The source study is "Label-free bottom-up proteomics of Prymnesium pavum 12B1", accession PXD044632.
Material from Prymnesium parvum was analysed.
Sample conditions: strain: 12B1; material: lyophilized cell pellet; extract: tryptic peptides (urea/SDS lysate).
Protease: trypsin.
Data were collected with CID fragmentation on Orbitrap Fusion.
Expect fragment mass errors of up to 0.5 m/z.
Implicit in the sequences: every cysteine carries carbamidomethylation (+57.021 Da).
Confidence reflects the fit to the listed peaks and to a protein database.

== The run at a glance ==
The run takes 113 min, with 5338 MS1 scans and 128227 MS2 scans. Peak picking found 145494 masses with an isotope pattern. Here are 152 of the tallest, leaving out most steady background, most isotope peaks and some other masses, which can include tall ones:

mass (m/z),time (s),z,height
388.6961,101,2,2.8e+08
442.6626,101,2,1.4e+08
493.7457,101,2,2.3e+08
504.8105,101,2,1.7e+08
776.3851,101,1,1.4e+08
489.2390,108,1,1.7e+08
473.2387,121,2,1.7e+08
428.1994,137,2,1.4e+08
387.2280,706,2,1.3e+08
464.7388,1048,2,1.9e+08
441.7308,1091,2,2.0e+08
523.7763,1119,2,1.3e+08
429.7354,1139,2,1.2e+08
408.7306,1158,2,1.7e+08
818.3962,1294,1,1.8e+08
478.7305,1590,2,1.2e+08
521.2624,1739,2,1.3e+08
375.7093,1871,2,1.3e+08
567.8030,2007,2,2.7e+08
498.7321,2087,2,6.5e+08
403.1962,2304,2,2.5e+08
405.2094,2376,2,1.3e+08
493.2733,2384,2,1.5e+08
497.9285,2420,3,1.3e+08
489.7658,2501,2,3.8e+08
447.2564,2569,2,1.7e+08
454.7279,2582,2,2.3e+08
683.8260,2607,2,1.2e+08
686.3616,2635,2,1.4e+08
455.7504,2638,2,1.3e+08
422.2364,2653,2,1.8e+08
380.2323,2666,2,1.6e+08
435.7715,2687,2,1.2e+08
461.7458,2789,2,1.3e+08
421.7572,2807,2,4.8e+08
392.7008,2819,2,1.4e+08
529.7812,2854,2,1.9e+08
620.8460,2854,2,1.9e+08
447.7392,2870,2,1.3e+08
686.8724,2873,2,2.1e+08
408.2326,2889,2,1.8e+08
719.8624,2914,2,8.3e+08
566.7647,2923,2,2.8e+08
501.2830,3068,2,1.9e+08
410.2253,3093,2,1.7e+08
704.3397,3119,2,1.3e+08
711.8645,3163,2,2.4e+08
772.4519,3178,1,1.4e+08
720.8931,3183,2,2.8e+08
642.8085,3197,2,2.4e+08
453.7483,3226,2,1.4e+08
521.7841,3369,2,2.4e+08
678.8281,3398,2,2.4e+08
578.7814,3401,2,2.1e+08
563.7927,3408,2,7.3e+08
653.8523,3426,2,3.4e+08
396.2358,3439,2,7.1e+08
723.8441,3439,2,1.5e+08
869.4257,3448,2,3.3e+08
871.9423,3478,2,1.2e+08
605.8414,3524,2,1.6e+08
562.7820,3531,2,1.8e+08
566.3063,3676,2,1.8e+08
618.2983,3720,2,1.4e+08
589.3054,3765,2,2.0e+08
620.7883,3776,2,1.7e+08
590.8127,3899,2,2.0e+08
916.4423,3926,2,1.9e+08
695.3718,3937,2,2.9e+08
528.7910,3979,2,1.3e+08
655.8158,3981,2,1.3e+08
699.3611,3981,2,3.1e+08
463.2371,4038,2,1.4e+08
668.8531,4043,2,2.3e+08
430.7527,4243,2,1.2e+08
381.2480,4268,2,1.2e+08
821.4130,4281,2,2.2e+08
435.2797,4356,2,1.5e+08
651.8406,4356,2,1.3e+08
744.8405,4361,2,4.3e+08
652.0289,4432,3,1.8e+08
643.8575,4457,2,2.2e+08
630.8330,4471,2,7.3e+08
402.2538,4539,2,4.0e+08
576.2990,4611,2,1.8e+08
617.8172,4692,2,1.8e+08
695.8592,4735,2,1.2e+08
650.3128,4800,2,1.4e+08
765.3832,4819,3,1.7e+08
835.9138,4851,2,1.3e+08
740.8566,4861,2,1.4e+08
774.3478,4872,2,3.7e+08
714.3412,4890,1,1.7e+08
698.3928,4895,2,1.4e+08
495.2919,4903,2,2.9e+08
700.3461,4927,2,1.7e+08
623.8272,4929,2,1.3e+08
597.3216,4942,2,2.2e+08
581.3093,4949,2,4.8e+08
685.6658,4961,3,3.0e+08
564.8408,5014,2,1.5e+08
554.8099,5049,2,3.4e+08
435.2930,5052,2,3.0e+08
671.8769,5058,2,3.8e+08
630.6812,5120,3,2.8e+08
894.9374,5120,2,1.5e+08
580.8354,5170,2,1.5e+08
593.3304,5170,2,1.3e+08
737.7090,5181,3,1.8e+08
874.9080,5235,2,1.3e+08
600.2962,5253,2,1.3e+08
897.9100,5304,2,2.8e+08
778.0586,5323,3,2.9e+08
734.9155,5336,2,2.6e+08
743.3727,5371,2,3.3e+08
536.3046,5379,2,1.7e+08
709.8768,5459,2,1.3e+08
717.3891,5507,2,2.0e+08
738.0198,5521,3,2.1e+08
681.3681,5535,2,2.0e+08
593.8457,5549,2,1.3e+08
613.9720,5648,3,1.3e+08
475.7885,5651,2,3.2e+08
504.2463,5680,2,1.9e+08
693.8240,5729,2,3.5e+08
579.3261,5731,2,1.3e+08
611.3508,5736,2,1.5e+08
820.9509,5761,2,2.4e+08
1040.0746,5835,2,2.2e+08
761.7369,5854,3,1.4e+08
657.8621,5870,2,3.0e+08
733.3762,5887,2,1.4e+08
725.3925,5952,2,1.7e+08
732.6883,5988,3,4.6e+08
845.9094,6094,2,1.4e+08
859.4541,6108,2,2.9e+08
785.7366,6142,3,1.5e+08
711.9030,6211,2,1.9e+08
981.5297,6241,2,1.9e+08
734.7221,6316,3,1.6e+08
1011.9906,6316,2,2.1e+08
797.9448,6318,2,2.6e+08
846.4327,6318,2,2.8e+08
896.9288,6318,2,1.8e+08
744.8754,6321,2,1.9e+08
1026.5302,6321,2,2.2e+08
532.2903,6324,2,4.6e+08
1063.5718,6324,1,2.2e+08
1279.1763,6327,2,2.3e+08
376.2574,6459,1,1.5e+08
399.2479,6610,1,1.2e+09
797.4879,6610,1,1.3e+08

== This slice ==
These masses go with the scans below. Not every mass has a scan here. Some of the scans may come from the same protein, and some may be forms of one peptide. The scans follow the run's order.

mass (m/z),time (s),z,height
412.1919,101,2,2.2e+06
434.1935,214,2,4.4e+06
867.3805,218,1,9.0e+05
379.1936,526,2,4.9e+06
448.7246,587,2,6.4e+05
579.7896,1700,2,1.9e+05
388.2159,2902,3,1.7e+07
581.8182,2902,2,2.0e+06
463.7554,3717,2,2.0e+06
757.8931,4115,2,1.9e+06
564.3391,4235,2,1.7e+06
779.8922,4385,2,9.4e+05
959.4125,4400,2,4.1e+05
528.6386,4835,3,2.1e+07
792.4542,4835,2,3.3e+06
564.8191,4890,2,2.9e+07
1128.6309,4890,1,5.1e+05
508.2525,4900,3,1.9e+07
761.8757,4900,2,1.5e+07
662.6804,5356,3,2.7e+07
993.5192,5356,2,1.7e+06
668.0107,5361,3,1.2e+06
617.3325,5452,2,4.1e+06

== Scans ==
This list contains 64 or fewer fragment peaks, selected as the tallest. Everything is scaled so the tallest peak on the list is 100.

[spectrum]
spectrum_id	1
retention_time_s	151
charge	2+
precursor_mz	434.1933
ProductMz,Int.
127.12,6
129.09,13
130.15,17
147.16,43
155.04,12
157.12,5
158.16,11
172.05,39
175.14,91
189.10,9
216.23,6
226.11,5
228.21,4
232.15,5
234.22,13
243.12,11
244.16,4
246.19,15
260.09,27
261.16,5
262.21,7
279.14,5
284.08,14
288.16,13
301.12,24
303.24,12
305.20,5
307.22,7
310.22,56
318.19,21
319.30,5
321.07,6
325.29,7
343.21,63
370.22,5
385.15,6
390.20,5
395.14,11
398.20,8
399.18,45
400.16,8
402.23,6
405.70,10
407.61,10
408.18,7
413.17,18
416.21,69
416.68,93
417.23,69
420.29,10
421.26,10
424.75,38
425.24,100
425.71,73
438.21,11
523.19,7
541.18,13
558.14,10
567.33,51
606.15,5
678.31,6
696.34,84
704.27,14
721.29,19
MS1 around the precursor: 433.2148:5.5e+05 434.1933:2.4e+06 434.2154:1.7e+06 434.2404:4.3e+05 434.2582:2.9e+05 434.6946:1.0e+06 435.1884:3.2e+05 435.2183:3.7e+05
Top candidate: GNEEQYK
ID confidence: 99%
Protein: Uncharacterized protein (AB1Y20_009329, A0AB34K0E6)
Fragment assignments: 129.09 y1-H2O | 130.15 y1-NH3 | 147.16 y1 | 155.04 b2-NH3 | 172.05 b2 | 284.08 b3-NH3 | 301.12 b3 | 310.22 y2 | 402.23 a4 | 405.70 y6++ | 413.17 b4-NH3 | 420.29 y3-H2O | 425.24 precursor-H2O++ | 438.21 y3 | 541.18 b5-NH3 | 558.14 b5 | 567.33 y4 | 678.31 y5-H2O | 696.34 y5 | 704.27 b6-NH3 | 721.29 b6

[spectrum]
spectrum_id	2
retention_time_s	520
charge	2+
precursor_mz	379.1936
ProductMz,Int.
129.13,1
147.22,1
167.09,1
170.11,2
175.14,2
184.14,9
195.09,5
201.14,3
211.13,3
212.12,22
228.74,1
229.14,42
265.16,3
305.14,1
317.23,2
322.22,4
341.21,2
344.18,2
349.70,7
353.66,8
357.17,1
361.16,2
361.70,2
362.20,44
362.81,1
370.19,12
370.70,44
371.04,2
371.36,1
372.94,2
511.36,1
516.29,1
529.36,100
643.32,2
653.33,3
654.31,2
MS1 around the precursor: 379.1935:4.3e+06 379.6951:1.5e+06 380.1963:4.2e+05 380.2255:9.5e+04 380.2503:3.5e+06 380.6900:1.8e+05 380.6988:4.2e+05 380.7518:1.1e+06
Top candidate: NNPDGLK
ID confidence: 65%
Protein: Citrate synthase (AB1Y20_017497, A0AB34JKF2), if the peptide is right
Fragment assignments: 201.14 a2 | 211.13 b2-H2O | 212.12 b2-NH3 | 229.14 b2 | 265.16 y5++ | 317.23 y3 | 322.22 y6++ | 370.19 precursor-H2O++ | 529.36 y5 | 643.32 y6

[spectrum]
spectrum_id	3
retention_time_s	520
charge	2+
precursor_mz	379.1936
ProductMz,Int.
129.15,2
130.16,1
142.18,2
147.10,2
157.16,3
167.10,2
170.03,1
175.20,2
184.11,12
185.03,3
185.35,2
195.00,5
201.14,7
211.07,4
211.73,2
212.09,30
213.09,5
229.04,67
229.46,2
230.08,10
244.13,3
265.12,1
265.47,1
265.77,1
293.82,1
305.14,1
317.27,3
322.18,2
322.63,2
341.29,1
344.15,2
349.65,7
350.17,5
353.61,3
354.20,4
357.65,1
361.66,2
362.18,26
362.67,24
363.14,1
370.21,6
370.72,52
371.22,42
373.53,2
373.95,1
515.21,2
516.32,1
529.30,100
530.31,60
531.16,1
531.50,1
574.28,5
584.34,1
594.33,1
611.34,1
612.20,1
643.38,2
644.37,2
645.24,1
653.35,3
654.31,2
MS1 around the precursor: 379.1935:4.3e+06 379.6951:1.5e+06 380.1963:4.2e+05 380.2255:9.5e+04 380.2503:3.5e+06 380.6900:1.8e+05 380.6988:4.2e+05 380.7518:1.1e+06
Top candidate: NNPDGLK
ID confidence: 40%
Protein: Citrate synthase (AB1Y20_017497, A0AB34JKF2), if the peptide is right
Fragment assignments: 201.14 a2 | 211.07 b2-H2O | 212.09 b2-NH3 | 229.04 b2 | 317.27 y3 | 322.18 y6++ | 370.21 precursor-H2O++ | 529.30 y5 | 643.38 y6

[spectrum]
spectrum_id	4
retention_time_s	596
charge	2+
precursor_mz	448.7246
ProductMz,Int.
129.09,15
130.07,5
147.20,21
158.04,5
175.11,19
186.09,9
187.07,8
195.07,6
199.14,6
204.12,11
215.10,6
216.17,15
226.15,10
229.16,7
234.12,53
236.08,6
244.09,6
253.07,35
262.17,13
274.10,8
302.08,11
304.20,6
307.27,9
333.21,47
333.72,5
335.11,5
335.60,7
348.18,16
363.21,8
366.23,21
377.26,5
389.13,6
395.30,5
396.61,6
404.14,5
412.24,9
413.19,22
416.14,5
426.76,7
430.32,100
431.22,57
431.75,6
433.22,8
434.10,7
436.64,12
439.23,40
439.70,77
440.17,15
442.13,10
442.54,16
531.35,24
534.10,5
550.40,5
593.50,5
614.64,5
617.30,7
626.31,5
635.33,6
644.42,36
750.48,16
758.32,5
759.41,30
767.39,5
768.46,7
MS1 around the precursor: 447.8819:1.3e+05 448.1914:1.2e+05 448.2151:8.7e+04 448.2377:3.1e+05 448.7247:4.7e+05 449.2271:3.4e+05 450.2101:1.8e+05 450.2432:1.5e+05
Top candidate: HDLPATDK
ID confidence: 99%
Protein: Uncharacterized protein (AB1Y20_023613, A0AB34JHC6)
Fragment assignments: 129.09 y1-H2O | 147.20 y1 | 244.09 y2-H2O | 253.07 b2 | 262.17 y2 | 348.18 b3-H2O | 363.21 y3 | 366.23 b3 | 439.70 precursor-H2O++ | 531.35 y5 | 617.30 b6-H2O | 626.31 y6-H2O | 635.33 b6 | 644.42 y6 | 750.48 b7 | 759.41 y7

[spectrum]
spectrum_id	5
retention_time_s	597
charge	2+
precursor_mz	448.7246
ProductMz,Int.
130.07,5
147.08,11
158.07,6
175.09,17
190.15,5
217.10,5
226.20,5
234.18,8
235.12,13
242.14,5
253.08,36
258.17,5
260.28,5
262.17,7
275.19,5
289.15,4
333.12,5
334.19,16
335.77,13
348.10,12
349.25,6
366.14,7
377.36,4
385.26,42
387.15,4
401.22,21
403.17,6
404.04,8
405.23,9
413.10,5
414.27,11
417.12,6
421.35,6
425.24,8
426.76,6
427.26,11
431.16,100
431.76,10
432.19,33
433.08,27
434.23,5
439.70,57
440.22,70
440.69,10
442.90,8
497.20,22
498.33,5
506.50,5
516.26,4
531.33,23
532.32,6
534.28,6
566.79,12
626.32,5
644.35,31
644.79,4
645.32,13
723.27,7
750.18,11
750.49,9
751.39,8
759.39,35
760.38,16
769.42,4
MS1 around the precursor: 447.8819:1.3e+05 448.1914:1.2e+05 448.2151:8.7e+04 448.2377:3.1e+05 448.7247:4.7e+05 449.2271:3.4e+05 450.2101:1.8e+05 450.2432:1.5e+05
Same precursor as scan 4 and at about the same time. The peaks in common include that scan's b2, b3, y1, y2, y5, y6 and y7.
Top candidate: HDLPATDK
ID confidence: 99%
Protein: Uncharacterized protein (AB1Y20_023613, A0AB34JHC6)
Fragment assignments: 130.07 y1-NH3 | 147.08 y1 | 235.12 b2-H2O | 253.08 b2 | 262.17 y2 | 348.10 b3-H2O | 366.14 b3 | 439.70 precursor-H2O++ | 516.26 b5-H2O | 531.33 y5 | 532.32 y5 isotope | 534.28 b5 | 626.32 y6-H2O | 644.35 y6 | 759.39 y7 | 760.38 y7 isotope

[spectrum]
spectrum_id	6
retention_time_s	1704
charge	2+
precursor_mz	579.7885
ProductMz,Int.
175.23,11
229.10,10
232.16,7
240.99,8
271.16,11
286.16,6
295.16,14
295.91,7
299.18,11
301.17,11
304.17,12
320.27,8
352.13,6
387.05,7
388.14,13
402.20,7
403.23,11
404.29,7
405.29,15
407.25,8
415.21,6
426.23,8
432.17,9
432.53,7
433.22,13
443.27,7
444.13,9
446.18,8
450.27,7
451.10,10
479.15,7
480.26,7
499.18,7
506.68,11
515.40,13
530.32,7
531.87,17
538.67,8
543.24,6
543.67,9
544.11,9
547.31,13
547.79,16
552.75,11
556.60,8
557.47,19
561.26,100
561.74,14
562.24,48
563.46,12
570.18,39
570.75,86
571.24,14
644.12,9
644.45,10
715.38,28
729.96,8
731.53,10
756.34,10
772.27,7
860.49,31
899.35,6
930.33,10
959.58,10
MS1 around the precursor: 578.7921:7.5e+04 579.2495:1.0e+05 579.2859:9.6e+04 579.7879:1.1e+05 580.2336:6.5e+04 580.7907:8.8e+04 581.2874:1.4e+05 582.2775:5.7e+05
Top candidate: none found

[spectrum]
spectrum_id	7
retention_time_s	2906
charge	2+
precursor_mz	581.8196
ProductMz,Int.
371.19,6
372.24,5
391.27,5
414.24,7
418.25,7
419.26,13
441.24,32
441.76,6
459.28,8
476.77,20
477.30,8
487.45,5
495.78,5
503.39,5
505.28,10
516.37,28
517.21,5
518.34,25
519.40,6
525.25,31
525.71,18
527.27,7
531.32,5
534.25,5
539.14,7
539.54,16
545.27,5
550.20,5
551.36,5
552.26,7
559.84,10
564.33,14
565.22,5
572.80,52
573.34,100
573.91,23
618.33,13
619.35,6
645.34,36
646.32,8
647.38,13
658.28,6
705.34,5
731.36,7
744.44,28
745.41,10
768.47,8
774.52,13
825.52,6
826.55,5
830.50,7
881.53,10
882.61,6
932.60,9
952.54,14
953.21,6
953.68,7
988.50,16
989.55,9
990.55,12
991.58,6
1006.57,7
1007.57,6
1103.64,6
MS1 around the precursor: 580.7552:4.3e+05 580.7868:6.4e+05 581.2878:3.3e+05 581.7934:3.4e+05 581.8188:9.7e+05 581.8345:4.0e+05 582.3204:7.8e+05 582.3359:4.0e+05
Top candidate: LPAHVEPMIR
ID confidence: 99%
Protein: Citrate synthase (AB1Y20_017497, A0AB34JKF2)
Fragment assignments: 391.27 a4 | 419.26 y3 or b4 | 441.24 y7++ | 476.77 y8++ | 516.37 y4 | 517.21 y4 isotope | 518.34 b5 | 519.40 b5 isotope | 525.25 y9++ | 572.80 precursor-H2O++ | 645.34 y5 | 646.32 y5 isotope | 647.38 b6 | 744.44 y6 or b7 | 881.53 y7 | 882.61 y7 isotope | 952.54 y8 | 988.50 b9 | 989.55 b9 isotope

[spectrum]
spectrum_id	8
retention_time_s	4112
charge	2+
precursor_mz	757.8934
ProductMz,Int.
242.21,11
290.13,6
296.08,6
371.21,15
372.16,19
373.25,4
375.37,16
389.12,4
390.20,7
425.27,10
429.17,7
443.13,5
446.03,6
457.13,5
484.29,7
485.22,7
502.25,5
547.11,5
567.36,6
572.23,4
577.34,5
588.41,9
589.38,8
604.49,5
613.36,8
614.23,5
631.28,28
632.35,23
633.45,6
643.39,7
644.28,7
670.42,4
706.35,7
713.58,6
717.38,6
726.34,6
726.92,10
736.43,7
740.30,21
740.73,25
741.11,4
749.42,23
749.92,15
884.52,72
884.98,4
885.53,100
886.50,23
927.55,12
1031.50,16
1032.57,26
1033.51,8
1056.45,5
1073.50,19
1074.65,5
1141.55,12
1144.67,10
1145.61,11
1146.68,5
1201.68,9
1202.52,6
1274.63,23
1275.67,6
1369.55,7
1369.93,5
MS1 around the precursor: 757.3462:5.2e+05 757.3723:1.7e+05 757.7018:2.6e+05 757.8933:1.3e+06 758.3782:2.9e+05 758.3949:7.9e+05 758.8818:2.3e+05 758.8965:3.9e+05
Top candidate: LQELM[+15.9949]PAQQEALK
ID confidence: 90%
Protein: Citrate synthase (AB1Y20_017497, A0AB34JKF2)
Fragment assignments: 242.21 b2 | 371.21 b3 | 484.29 b4 | 588.41 y5 | 613.36 b5-H2O | 631.28 b5 | 884.52 y8 | 927.55 b8 | 1031.50 y9 | 1144.67 y10

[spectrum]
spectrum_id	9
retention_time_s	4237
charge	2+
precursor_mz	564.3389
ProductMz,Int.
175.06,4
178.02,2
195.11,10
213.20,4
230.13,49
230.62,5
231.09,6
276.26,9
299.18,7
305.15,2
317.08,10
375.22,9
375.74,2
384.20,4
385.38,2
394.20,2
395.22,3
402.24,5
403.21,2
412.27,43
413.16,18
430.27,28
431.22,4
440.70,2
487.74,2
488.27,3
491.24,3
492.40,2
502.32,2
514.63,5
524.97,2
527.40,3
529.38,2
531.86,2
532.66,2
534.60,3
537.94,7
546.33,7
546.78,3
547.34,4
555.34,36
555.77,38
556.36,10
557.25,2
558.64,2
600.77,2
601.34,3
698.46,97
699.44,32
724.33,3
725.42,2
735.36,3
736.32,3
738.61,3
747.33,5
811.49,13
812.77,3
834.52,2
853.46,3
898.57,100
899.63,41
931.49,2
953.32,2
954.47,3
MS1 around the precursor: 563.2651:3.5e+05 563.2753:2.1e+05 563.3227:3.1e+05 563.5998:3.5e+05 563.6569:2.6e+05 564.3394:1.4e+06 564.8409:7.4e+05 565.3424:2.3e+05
Top candidate: TQSLPIIVTR
ID confidence: 99%
Protein: Uncharacterized protein (AB1Y20_023613, A0AB34JHC6)
Fragment assignments: 175.06 y1 | 213.20 b2-NH3 | 230.13 b2 | 276.26 y2 | 299.18 b3-H2O | 317.08 b3 | 375.22 y3 | 402.24 a4 | 412.27 b4-H2O | 430.27 b4 | 431.22 b4 isotope | 488.27 y4 | 527.40 b5 | 555.77 precursor-H2O++ | 601.34 y5 | 698.46 y6 | 699.44 y6 isotope | 735.36 b7-H2O | 811.49 y7 | 834.52 b8-H2O | 898.57 y8 | 899.63 y8 isotope

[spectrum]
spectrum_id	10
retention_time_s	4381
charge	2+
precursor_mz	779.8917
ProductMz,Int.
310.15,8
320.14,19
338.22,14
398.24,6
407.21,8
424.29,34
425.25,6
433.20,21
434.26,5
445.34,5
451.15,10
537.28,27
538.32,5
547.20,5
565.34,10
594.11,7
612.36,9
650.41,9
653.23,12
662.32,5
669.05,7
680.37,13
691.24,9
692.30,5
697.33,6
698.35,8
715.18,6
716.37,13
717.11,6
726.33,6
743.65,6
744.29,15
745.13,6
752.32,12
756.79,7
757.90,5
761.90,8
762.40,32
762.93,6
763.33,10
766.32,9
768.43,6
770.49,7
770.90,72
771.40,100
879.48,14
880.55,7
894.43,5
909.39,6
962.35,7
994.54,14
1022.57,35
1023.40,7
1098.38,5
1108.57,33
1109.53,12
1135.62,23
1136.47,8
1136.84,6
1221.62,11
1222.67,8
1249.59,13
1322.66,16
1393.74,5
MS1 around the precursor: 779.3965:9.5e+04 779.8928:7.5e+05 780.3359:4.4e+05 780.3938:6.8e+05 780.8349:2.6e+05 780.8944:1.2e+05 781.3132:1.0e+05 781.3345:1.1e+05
Top candidate: unknown

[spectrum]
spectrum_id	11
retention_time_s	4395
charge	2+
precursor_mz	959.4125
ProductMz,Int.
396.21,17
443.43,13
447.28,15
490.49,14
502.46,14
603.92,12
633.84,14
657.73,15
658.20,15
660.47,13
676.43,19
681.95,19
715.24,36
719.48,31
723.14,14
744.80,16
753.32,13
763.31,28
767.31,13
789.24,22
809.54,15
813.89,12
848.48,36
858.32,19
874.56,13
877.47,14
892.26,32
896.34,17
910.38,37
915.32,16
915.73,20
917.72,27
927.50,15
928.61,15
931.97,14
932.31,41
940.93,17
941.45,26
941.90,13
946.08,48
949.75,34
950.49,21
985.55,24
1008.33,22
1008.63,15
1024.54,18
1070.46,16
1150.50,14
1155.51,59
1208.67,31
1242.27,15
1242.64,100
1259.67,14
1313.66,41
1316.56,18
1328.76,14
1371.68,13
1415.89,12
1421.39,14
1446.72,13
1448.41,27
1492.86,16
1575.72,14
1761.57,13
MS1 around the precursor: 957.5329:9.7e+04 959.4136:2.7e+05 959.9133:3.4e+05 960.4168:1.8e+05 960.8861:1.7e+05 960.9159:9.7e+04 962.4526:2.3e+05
Top candidate: IADFGTASFCEGDSNAQK
ID confidence: 99%
Protein: Protein kinase domain-containing protein (AB1Y20_023626, A0AB34JHE2)
Fragment assignments: 447.28 b4 | 676.43 b7 | 719.48 y7 | 763.31 b8 | 848.48 y8 | 910.38 b9 | 950.49 precursor-H2O++ | 1008.33 y9 | 1070.46 b10 | 1155.51 y10 | 1242.64 y11 | 1313.66 y12 | 1371.68 b13

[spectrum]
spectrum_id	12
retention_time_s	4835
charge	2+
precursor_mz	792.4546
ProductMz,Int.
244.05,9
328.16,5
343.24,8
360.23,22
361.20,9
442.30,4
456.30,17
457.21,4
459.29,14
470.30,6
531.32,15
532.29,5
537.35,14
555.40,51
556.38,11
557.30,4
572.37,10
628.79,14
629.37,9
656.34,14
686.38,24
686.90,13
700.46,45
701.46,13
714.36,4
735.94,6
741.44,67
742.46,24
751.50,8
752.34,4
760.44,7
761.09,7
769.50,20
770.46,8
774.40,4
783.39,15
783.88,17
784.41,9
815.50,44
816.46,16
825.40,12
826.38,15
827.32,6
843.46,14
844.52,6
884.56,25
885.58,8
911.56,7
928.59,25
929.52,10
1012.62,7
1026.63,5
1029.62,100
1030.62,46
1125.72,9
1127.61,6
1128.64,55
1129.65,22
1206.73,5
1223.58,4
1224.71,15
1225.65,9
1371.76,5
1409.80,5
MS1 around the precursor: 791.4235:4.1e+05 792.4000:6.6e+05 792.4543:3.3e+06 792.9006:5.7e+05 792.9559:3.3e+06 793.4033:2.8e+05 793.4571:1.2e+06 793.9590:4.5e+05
Top candidate: IVDKVTIDQLVGGAR
ID confidence: 99%
Protein: Citrate synthase (AB1Y20_017497, A0AB34JKF2)
Fragment assignments: 328.16 b3 | 343.24 y4-NH3 | 360.23 y4 | 442.30 y5-NH3 | 456.30 b4 | 457.21 b4 isotope | 459.29 y5 | 537.35 b5-H2O | 555.40 b5 | 556.38 b5 isotope | 572.37 y6 | 656.34 b6 | 686.38 y13++ | 700.46 y7 | 701.46 y7 isotope | 735.94 y14++ | 751.50 b7-H2O | 752.34 b7-H2O isotope | 769.50 b7 | 770.46 b7 isotope | 783.39 precursor-H2O++ | 815.50 y8 | 816.46 y8 isotope | 884.56 b8 | 885.58 b8 isotope | 911.56 y9-NH3 | 928.59 y9 | 929.52 y9 isotope | 1029.62 y10 | 1030.62 y10 isotope | 1125.72 b10 | 1128.64 y11 | 1129.65 y11 isotope | 1206.73 b11-H2O | 1224.71 b11 | 1225.65 b11 isotope | 1371.76 y13 | 1409.80 b14

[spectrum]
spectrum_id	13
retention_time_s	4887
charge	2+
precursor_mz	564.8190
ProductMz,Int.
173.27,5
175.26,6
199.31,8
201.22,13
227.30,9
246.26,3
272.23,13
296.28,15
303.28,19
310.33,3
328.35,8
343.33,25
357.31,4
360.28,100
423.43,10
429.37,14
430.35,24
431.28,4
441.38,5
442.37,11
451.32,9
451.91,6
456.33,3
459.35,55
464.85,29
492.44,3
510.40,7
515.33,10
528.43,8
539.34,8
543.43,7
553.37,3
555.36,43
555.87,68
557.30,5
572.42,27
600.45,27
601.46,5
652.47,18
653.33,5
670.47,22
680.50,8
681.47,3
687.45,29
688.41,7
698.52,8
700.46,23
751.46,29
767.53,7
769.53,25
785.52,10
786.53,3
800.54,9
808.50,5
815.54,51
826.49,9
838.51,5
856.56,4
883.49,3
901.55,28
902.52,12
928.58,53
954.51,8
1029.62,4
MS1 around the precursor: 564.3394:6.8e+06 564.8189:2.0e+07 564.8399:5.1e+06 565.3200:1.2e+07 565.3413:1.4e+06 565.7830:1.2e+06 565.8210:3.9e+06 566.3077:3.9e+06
Against scan 12, this peptide measures about 455.27 Da lighter. The peaks in common include that scan's y4, y5, y6, y7, y8, y9 and y10. Shifted by that mass: that scan's b6 to 201.22 (b2 here), b8 to 429.37 (b4 here), b10 to 670.47 (b6 here), b11 to 769.53 (b7 here), b14 to 954.51 (b10 here).
Top candidate: VTIDQLVGGAR
ID confidence: 99%
Protein: Citrate synthase (AB1Y20_017497, A0AB34JKF2)
Fragment assignments: 173.27 a2 | 175.26 y1 | 201.22 b2 | 246.26 y2 | 296.28 b3-H2O | 303.28 y3 | 343.33 y4-NH3 | 360.28 y4 | 429.37 b4 | 441.38 y5-H2O | 459.35 y5 | 464.85 y9++ | 515.33 y10++ | 539.34 b5-H2O | 555.87 precursor-H2O++ | 557.30 b5 | 572.42 y6 | 652.47 b6-H2O | 670.47 b6 | 700.46 y7 | 751.46 b7-H2O | 769.53 b7 | 808.50 b8-H2O | 815.54 y8 | 826.49 b8 | 883.49 b9 | 928.58 y9 | 954.51 b10 | 1029.62 y10

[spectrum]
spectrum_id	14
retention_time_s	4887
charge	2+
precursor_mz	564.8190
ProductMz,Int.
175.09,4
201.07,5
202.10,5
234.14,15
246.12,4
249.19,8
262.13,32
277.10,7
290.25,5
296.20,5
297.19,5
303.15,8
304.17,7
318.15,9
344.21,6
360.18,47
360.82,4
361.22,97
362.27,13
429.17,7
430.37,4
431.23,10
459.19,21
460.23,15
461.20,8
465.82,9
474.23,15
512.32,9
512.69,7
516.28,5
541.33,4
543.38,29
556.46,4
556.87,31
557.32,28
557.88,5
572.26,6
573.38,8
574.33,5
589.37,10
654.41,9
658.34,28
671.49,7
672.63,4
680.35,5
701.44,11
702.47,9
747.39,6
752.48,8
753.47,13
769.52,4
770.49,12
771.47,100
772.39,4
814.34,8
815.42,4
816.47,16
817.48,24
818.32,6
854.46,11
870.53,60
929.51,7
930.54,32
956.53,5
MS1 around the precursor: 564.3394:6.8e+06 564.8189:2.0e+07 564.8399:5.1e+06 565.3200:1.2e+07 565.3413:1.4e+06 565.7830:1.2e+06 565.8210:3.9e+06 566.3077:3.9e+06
Same precursor as scan 13 and at about the same time. Shared peaks include that scan's b5, b7, y1, y2, y3, y4, y5 and y6.
Top candidate: VTIDQLVGGAR
ID confidence: 90%
Protein: Citrate synthase (AB1Y20_017497, A0AB34JKF2)
Fragment assignments: 175.09 y1 | 201.07 b2 | 246.12 y2 | 296.20 b3-H2O | 303.15 y3 | 360.18 y4 | 429.17 b4 | 459.19 y5 | 557.32 b5 | 572.26 y6 | 752.48 b7-NH3 | 769.52 b7

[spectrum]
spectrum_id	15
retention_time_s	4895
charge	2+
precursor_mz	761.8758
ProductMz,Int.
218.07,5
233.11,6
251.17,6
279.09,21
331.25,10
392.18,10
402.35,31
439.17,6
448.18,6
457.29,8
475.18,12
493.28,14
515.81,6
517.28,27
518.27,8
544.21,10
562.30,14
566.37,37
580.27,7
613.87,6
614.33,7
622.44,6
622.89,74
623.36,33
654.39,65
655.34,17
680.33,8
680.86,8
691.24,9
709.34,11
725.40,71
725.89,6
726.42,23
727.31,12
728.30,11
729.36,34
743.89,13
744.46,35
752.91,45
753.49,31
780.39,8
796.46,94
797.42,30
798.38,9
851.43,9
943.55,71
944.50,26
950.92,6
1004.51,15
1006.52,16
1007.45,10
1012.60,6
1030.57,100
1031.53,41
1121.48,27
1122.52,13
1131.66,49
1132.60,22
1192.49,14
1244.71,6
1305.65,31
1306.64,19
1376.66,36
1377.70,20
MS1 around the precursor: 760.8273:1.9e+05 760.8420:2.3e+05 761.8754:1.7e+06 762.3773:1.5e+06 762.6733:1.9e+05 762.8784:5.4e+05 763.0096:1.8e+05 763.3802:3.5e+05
Top candidate: YDLTSFAAHDALAK
ID confidence: 99%
Protein: Uncharacterized protein (AB1Y20_009329, A0AB34K0E6)
Fragment assignments: 218.07 y2 | 251.17 a2 | 279.09 b2 | 331.25 y3 | 392.18 b3 | 402.35 y4 | 475.18 b4-H2O | 493.28 b4 | 515.81 y10++ | 517.28 y5 | 518.27 y5 isotope | 562.30 b5-H2O | 566.37 y11++ | 580.27 b5 | 613.87 y12-H2O++ | 622.89 y12++ | 654.39 y6 | 655.34 y6 isotope | 680.33 y13++ | 709.34 b6-H2O | 725.40 y7 | 727.31 b6 | 752.91 precursor-H2O++ | 780.39 b7-H2O | 796.46 y8 | 797.42 y8 isotope | 851.43 b8-H2O | 943.55 y9 | 944.50 y9 isotope | 1006.52 b9 | 1007.45 b9 isotope | 1012.60 y10-H2O | 1030.57 y10 | 1031.53 y10 isotope | 1121.48 b10 | 1122.52 b10 isotope | 1131.66 y11 | 1132.60 y11 isotope | 1192.49 b11 | 1244.71 y12 | 1305.65 b12 | 1306.64 b12 isotope | 1376.66 b13 | 1377.70 b13 isotope

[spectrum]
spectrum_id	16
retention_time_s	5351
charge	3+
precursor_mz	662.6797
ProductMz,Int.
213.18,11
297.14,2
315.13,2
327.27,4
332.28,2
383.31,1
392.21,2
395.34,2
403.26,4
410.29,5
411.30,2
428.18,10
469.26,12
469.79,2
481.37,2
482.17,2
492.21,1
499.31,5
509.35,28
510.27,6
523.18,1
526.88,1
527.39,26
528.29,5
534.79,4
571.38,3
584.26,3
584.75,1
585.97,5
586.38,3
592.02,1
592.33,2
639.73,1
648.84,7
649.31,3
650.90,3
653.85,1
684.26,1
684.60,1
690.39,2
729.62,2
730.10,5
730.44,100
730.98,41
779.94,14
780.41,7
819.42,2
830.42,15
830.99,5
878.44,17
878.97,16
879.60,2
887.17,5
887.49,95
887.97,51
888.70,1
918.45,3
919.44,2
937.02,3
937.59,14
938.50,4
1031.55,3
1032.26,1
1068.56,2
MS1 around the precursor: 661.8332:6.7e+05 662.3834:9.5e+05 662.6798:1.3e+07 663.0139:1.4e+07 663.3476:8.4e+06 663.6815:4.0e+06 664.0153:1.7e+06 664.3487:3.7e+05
Top candidate: LVNTVYEVMPGVLTEHGK
ID confidence: 99%
Protein: Citrate synthase (AB1Y20_017497, A0AB34JKF2)
Fragment assignments: 213.18 b2 | 327.27 b3 | 428.18 b4 | 469.26 y9++ | 509.35 b5-H2O | 527.39 b5 | 528.29 b5 isotope | 534.79 y10++ | 571.38 y5 | 648.84 y12++ | 690.39 b6 | 730.44 y13++ | 779.94 y14++ | 819.42 b7 | 830.42 y15++ | 878.44 y16-H2O++ | 887.49 y16++ | 918.45 b8 | 919.44 b8 isotope | 937.02 y17++ | 937.59 y9 | 938.50 y9 isotope | 1031.55 b9-H2O | 1068.56 y10

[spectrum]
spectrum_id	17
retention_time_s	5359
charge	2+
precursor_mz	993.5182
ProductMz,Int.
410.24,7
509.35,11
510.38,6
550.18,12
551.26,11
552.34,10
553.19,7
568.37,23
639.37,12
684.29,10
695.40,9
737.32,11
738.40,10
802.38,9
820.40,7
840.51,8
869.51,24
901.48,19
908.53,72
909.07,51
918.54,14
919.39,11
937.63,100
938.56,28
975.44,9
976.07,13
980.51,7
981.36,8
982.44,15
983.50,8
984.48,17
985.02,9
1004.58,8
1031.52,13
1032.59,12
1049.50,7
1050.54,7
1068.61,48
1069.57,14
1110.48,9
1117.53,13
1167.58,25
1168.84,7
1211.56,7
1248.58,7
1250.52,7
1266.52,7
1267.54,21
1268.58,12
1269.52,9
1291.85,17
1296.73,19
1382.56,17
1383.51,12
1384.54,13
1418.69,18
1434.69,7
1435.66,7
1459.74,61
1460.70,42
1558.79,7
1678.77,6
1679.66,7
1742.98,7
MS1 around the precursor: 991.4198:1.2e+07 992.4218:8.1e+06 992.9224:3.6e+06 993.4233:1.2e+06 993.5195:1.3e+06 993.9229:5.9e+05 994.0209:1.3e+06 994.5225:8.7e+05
Same neutral mass as scan 16, in a different charge state and at about the same time. Shared peaks include scan 16's b8, y9 and y10.
Top candidate: LVNTVYEVMPGVLTEHGK
ID confidence: 90%
Protein: Citrate synthase (AB1Y20_017497, A0AB34JKF2)
Fragment assignments: 410.24 b4-H2O | 509.35 b5-H2O | 684.29 y6 | 802.38 b7-NH3 | 840.51 y8 | 901.48 b8-NH3 | 918.54 b8 | 937.63 y9 | 938.56 y9 isotope | 984.48 precursor-H2O++ | 1031.52 b9-H2O | 1049.50 b9 | 1050.54 y10-H2O | 1068.61 y10 | 1069.57 y10 isotope | 1167.58 y11 | 1296.73 y12 | 1459.74 y13 | 1460.70 y13 isotope | 1558.79 y14

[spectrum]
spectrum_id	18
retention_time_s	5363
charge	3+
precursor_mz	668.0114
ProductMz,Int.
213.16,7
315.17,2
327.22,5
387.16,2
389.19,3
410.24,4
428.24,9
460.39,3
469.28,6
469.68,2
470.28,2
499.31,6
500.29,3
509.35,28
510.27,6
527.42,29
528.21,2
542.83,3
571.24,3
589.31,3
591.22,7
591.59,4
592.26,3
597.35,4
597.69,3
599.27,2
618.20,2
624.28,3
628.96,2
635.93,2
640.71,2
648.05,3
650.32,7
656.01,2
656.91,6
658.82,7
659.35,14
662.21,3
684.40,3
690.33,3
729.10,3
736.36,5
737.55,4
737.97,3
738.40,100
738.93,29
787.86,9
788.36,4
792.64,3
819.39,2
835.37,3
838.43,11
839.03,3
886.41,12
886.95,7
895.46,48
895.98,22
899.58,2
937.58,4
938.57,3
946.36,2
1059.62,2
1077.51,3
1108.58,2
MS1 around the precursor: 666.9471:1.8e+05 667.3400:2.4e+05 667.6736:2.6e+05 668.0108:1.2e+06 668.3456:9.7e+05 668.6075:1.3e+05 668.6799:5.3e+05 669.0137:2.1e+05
Relative to scan 16, the neutral mass is about 16.00 Da heavier. Recurring here: that scan's b3, b4, b5, b6, b7, y5, y9 and y9++. Shifted by that mass, divided by the ion's charge: scan 16's y10++ to 542.83, y12++ to 656.91, y13++ to 738.40, y14++ to 787.86, y15++ to 838.43.
Top candidate: LVNTVYEVM[+15.9949]PGVLTEHGK
ID confidence: 99%
Protein: Citrate synthase (AB1Y20_017497, A0AB34JKF2)
Fragment assignments: 213.16 b2 | 327.22 b3 | 428.24 b4 | 469.28 y9++ | 509.35 b5-H2O | 527.42 b5 | 542.83 y10++ | 571.24 y5 | 656.91 y12++ | 684.40 y6 | 690.33 b6 | 738.40 y13++ | 787.86 y14++ | 819.39 b7 | 838.43 y15++ | 886.41 y16-H2O++ | 895.46 y16++ | 937.58 y9 | 938.57 y9 isotope

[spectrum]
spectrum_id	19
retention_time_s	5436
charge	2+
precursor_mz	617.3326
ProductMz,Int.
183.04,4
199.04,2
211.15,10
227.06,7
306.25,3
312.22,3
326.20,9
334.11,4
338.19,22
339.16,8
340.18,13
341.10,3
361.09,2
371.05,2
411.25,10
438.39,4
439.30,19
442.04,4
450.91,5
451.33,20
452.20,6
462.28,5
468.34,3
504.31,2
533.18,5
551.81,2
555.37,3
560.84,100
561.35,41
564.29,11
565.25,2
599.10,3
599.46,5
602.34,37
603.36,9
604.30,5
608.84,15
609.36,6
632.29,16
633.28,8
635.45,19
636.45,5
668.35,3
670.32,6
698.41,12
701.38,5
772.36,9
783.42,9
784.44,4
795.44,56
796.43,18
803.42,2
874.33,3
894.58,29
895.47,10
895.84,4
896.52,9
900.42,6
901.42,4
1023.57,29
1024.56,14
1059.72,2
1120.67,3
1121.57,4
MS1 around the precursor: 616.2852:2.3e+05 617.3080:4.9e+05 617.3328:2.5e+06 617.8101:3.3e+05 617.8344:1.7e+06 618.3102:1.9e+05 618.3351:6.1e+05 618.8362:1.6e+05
Top candidate: LPEVCALIYR
ID confidence: 99%
Protein: Citrate synthase (AB1Y20_017497, A0AB34JKF2)
Fragment assignments: 211.15 b2 | 312.22 a3 | 338.19 y2 | 340.18 b3 | 411.25 a4 | 439.30 b4 | 451.33 y3 | 452.20 y3 isotope | 560.84 y9++ | 564.29 y4 | 565.25 y4 isotope | 635.45 y5 | 636.45 y5 isotope | 670.32 b6 | 783.42 b7 | 784.44 b7 isotope | 795.44 y6 | 796.43 y6 isotope | 894.58 y7 | 895.47 y7 isotope | 896.52 b8 | 1023.57 y8 | 1024.56 y8 isotope | 1059.72 b9 | 1120.67 y9

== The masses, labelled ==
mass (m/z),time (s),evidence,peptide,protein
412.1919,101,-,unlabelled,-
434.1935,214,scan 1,GNEEQYK,Uncharacterized protein (A0AB34K0E6)
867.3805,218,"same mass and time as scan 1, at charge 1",GNEEQYK,Uncharacterized protein (A0AB34K0E6)
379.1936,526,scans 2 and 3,NNPDGLK (uncertain),"Citrate synthase (A0AB34JKF2), if the peptide is right"
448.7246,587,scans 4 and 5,HDLPATDK,Uncharacterized protein (A0AB34JHC6)
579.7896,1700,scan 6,unlabelled,-
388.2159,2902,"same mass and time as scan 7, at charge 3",LPAHVEPMIR,Citrate synthase (A0AB34JKF2)
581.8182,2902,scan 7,LPAHVEPMIR,Citrate synthase (A0AB34JKF2)
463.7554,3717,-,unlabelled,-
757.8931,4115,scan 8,LQELM[+15.9949]PAQQEALK,Citrate synthase (A0AB34JKF2)
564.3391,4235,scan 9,TQSLPIIVTR,Uncharacterized protein (A0AB34JHC6)
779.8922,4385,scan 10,unlabelled,-
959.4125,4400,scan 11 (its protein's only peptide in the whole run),IADFGTASFCEGDSNAQK,Protein kinase domain-containing protein (A0AB34JHE2) (rests on one peptide)
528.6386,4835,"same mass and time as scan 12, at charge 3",IVDKVTIDQLVGGAR,Citrate synthase (A0AB34JKF2)
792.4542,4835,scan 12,IVDKVTIDQLVGGAR,Citrate synthase (A0AB34JKF2)
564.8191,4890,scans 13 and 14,VTIDQLVGGAR,Citrate synthase (A0AB34JKF2)
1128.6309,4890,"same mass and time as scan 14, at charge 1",VTIDQLVGGAR,Citrate synthase (A0AB34JKF2)
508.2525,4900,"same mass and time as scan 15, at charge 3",YDLTSFAAHDALAK,Uncharacterized protein (A0AB34K0E6)
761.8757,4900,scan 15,YDLTSFAAHDALAK,Uncharacterized protein (A0AB34K0E6)
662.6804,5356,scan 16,LVNTVYEVMPGVLTEHGK,Citrate synthase (A0AB34JKF2)
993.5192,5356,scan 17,LVNTVYEVMPGVLTEHGK,Citrate synthase (A0AB34JKF2)
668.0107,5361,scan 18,LVNTVYEVM[+15.9949]PGVLTEHGK,Citrate synthase (A0AB34JKF2)
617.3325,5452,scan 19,LPEVCALIYR,Citrate synthase (A0AB34JKF2)

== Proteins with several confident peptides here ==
- Scans 1 and 15: 2 peptides of Uncharacterized protein (AB1Y20_009329, A0AB34K0E6). These scans cover residues 101-114 and 159-165 of its 202 residues.
- Scans 4, 5 and 9: 2 peptides of Uncharacterized protein (AB1Y20_023613, A0AB34JHC6). These scans cover residues 442-451 and 730-737 of its 933 residues.
- Scans 7, 8, 12, 13, 14, 16, 17, 18 and 19: 6 peptides of Citrate synthase (AB1Y20_017497, A0AB34JKF2). These scans cover residues 38-50, 60-74, 150-159, 212-221 and 381-398 of its 474 residues. Scans 2 and 3 may belong here too.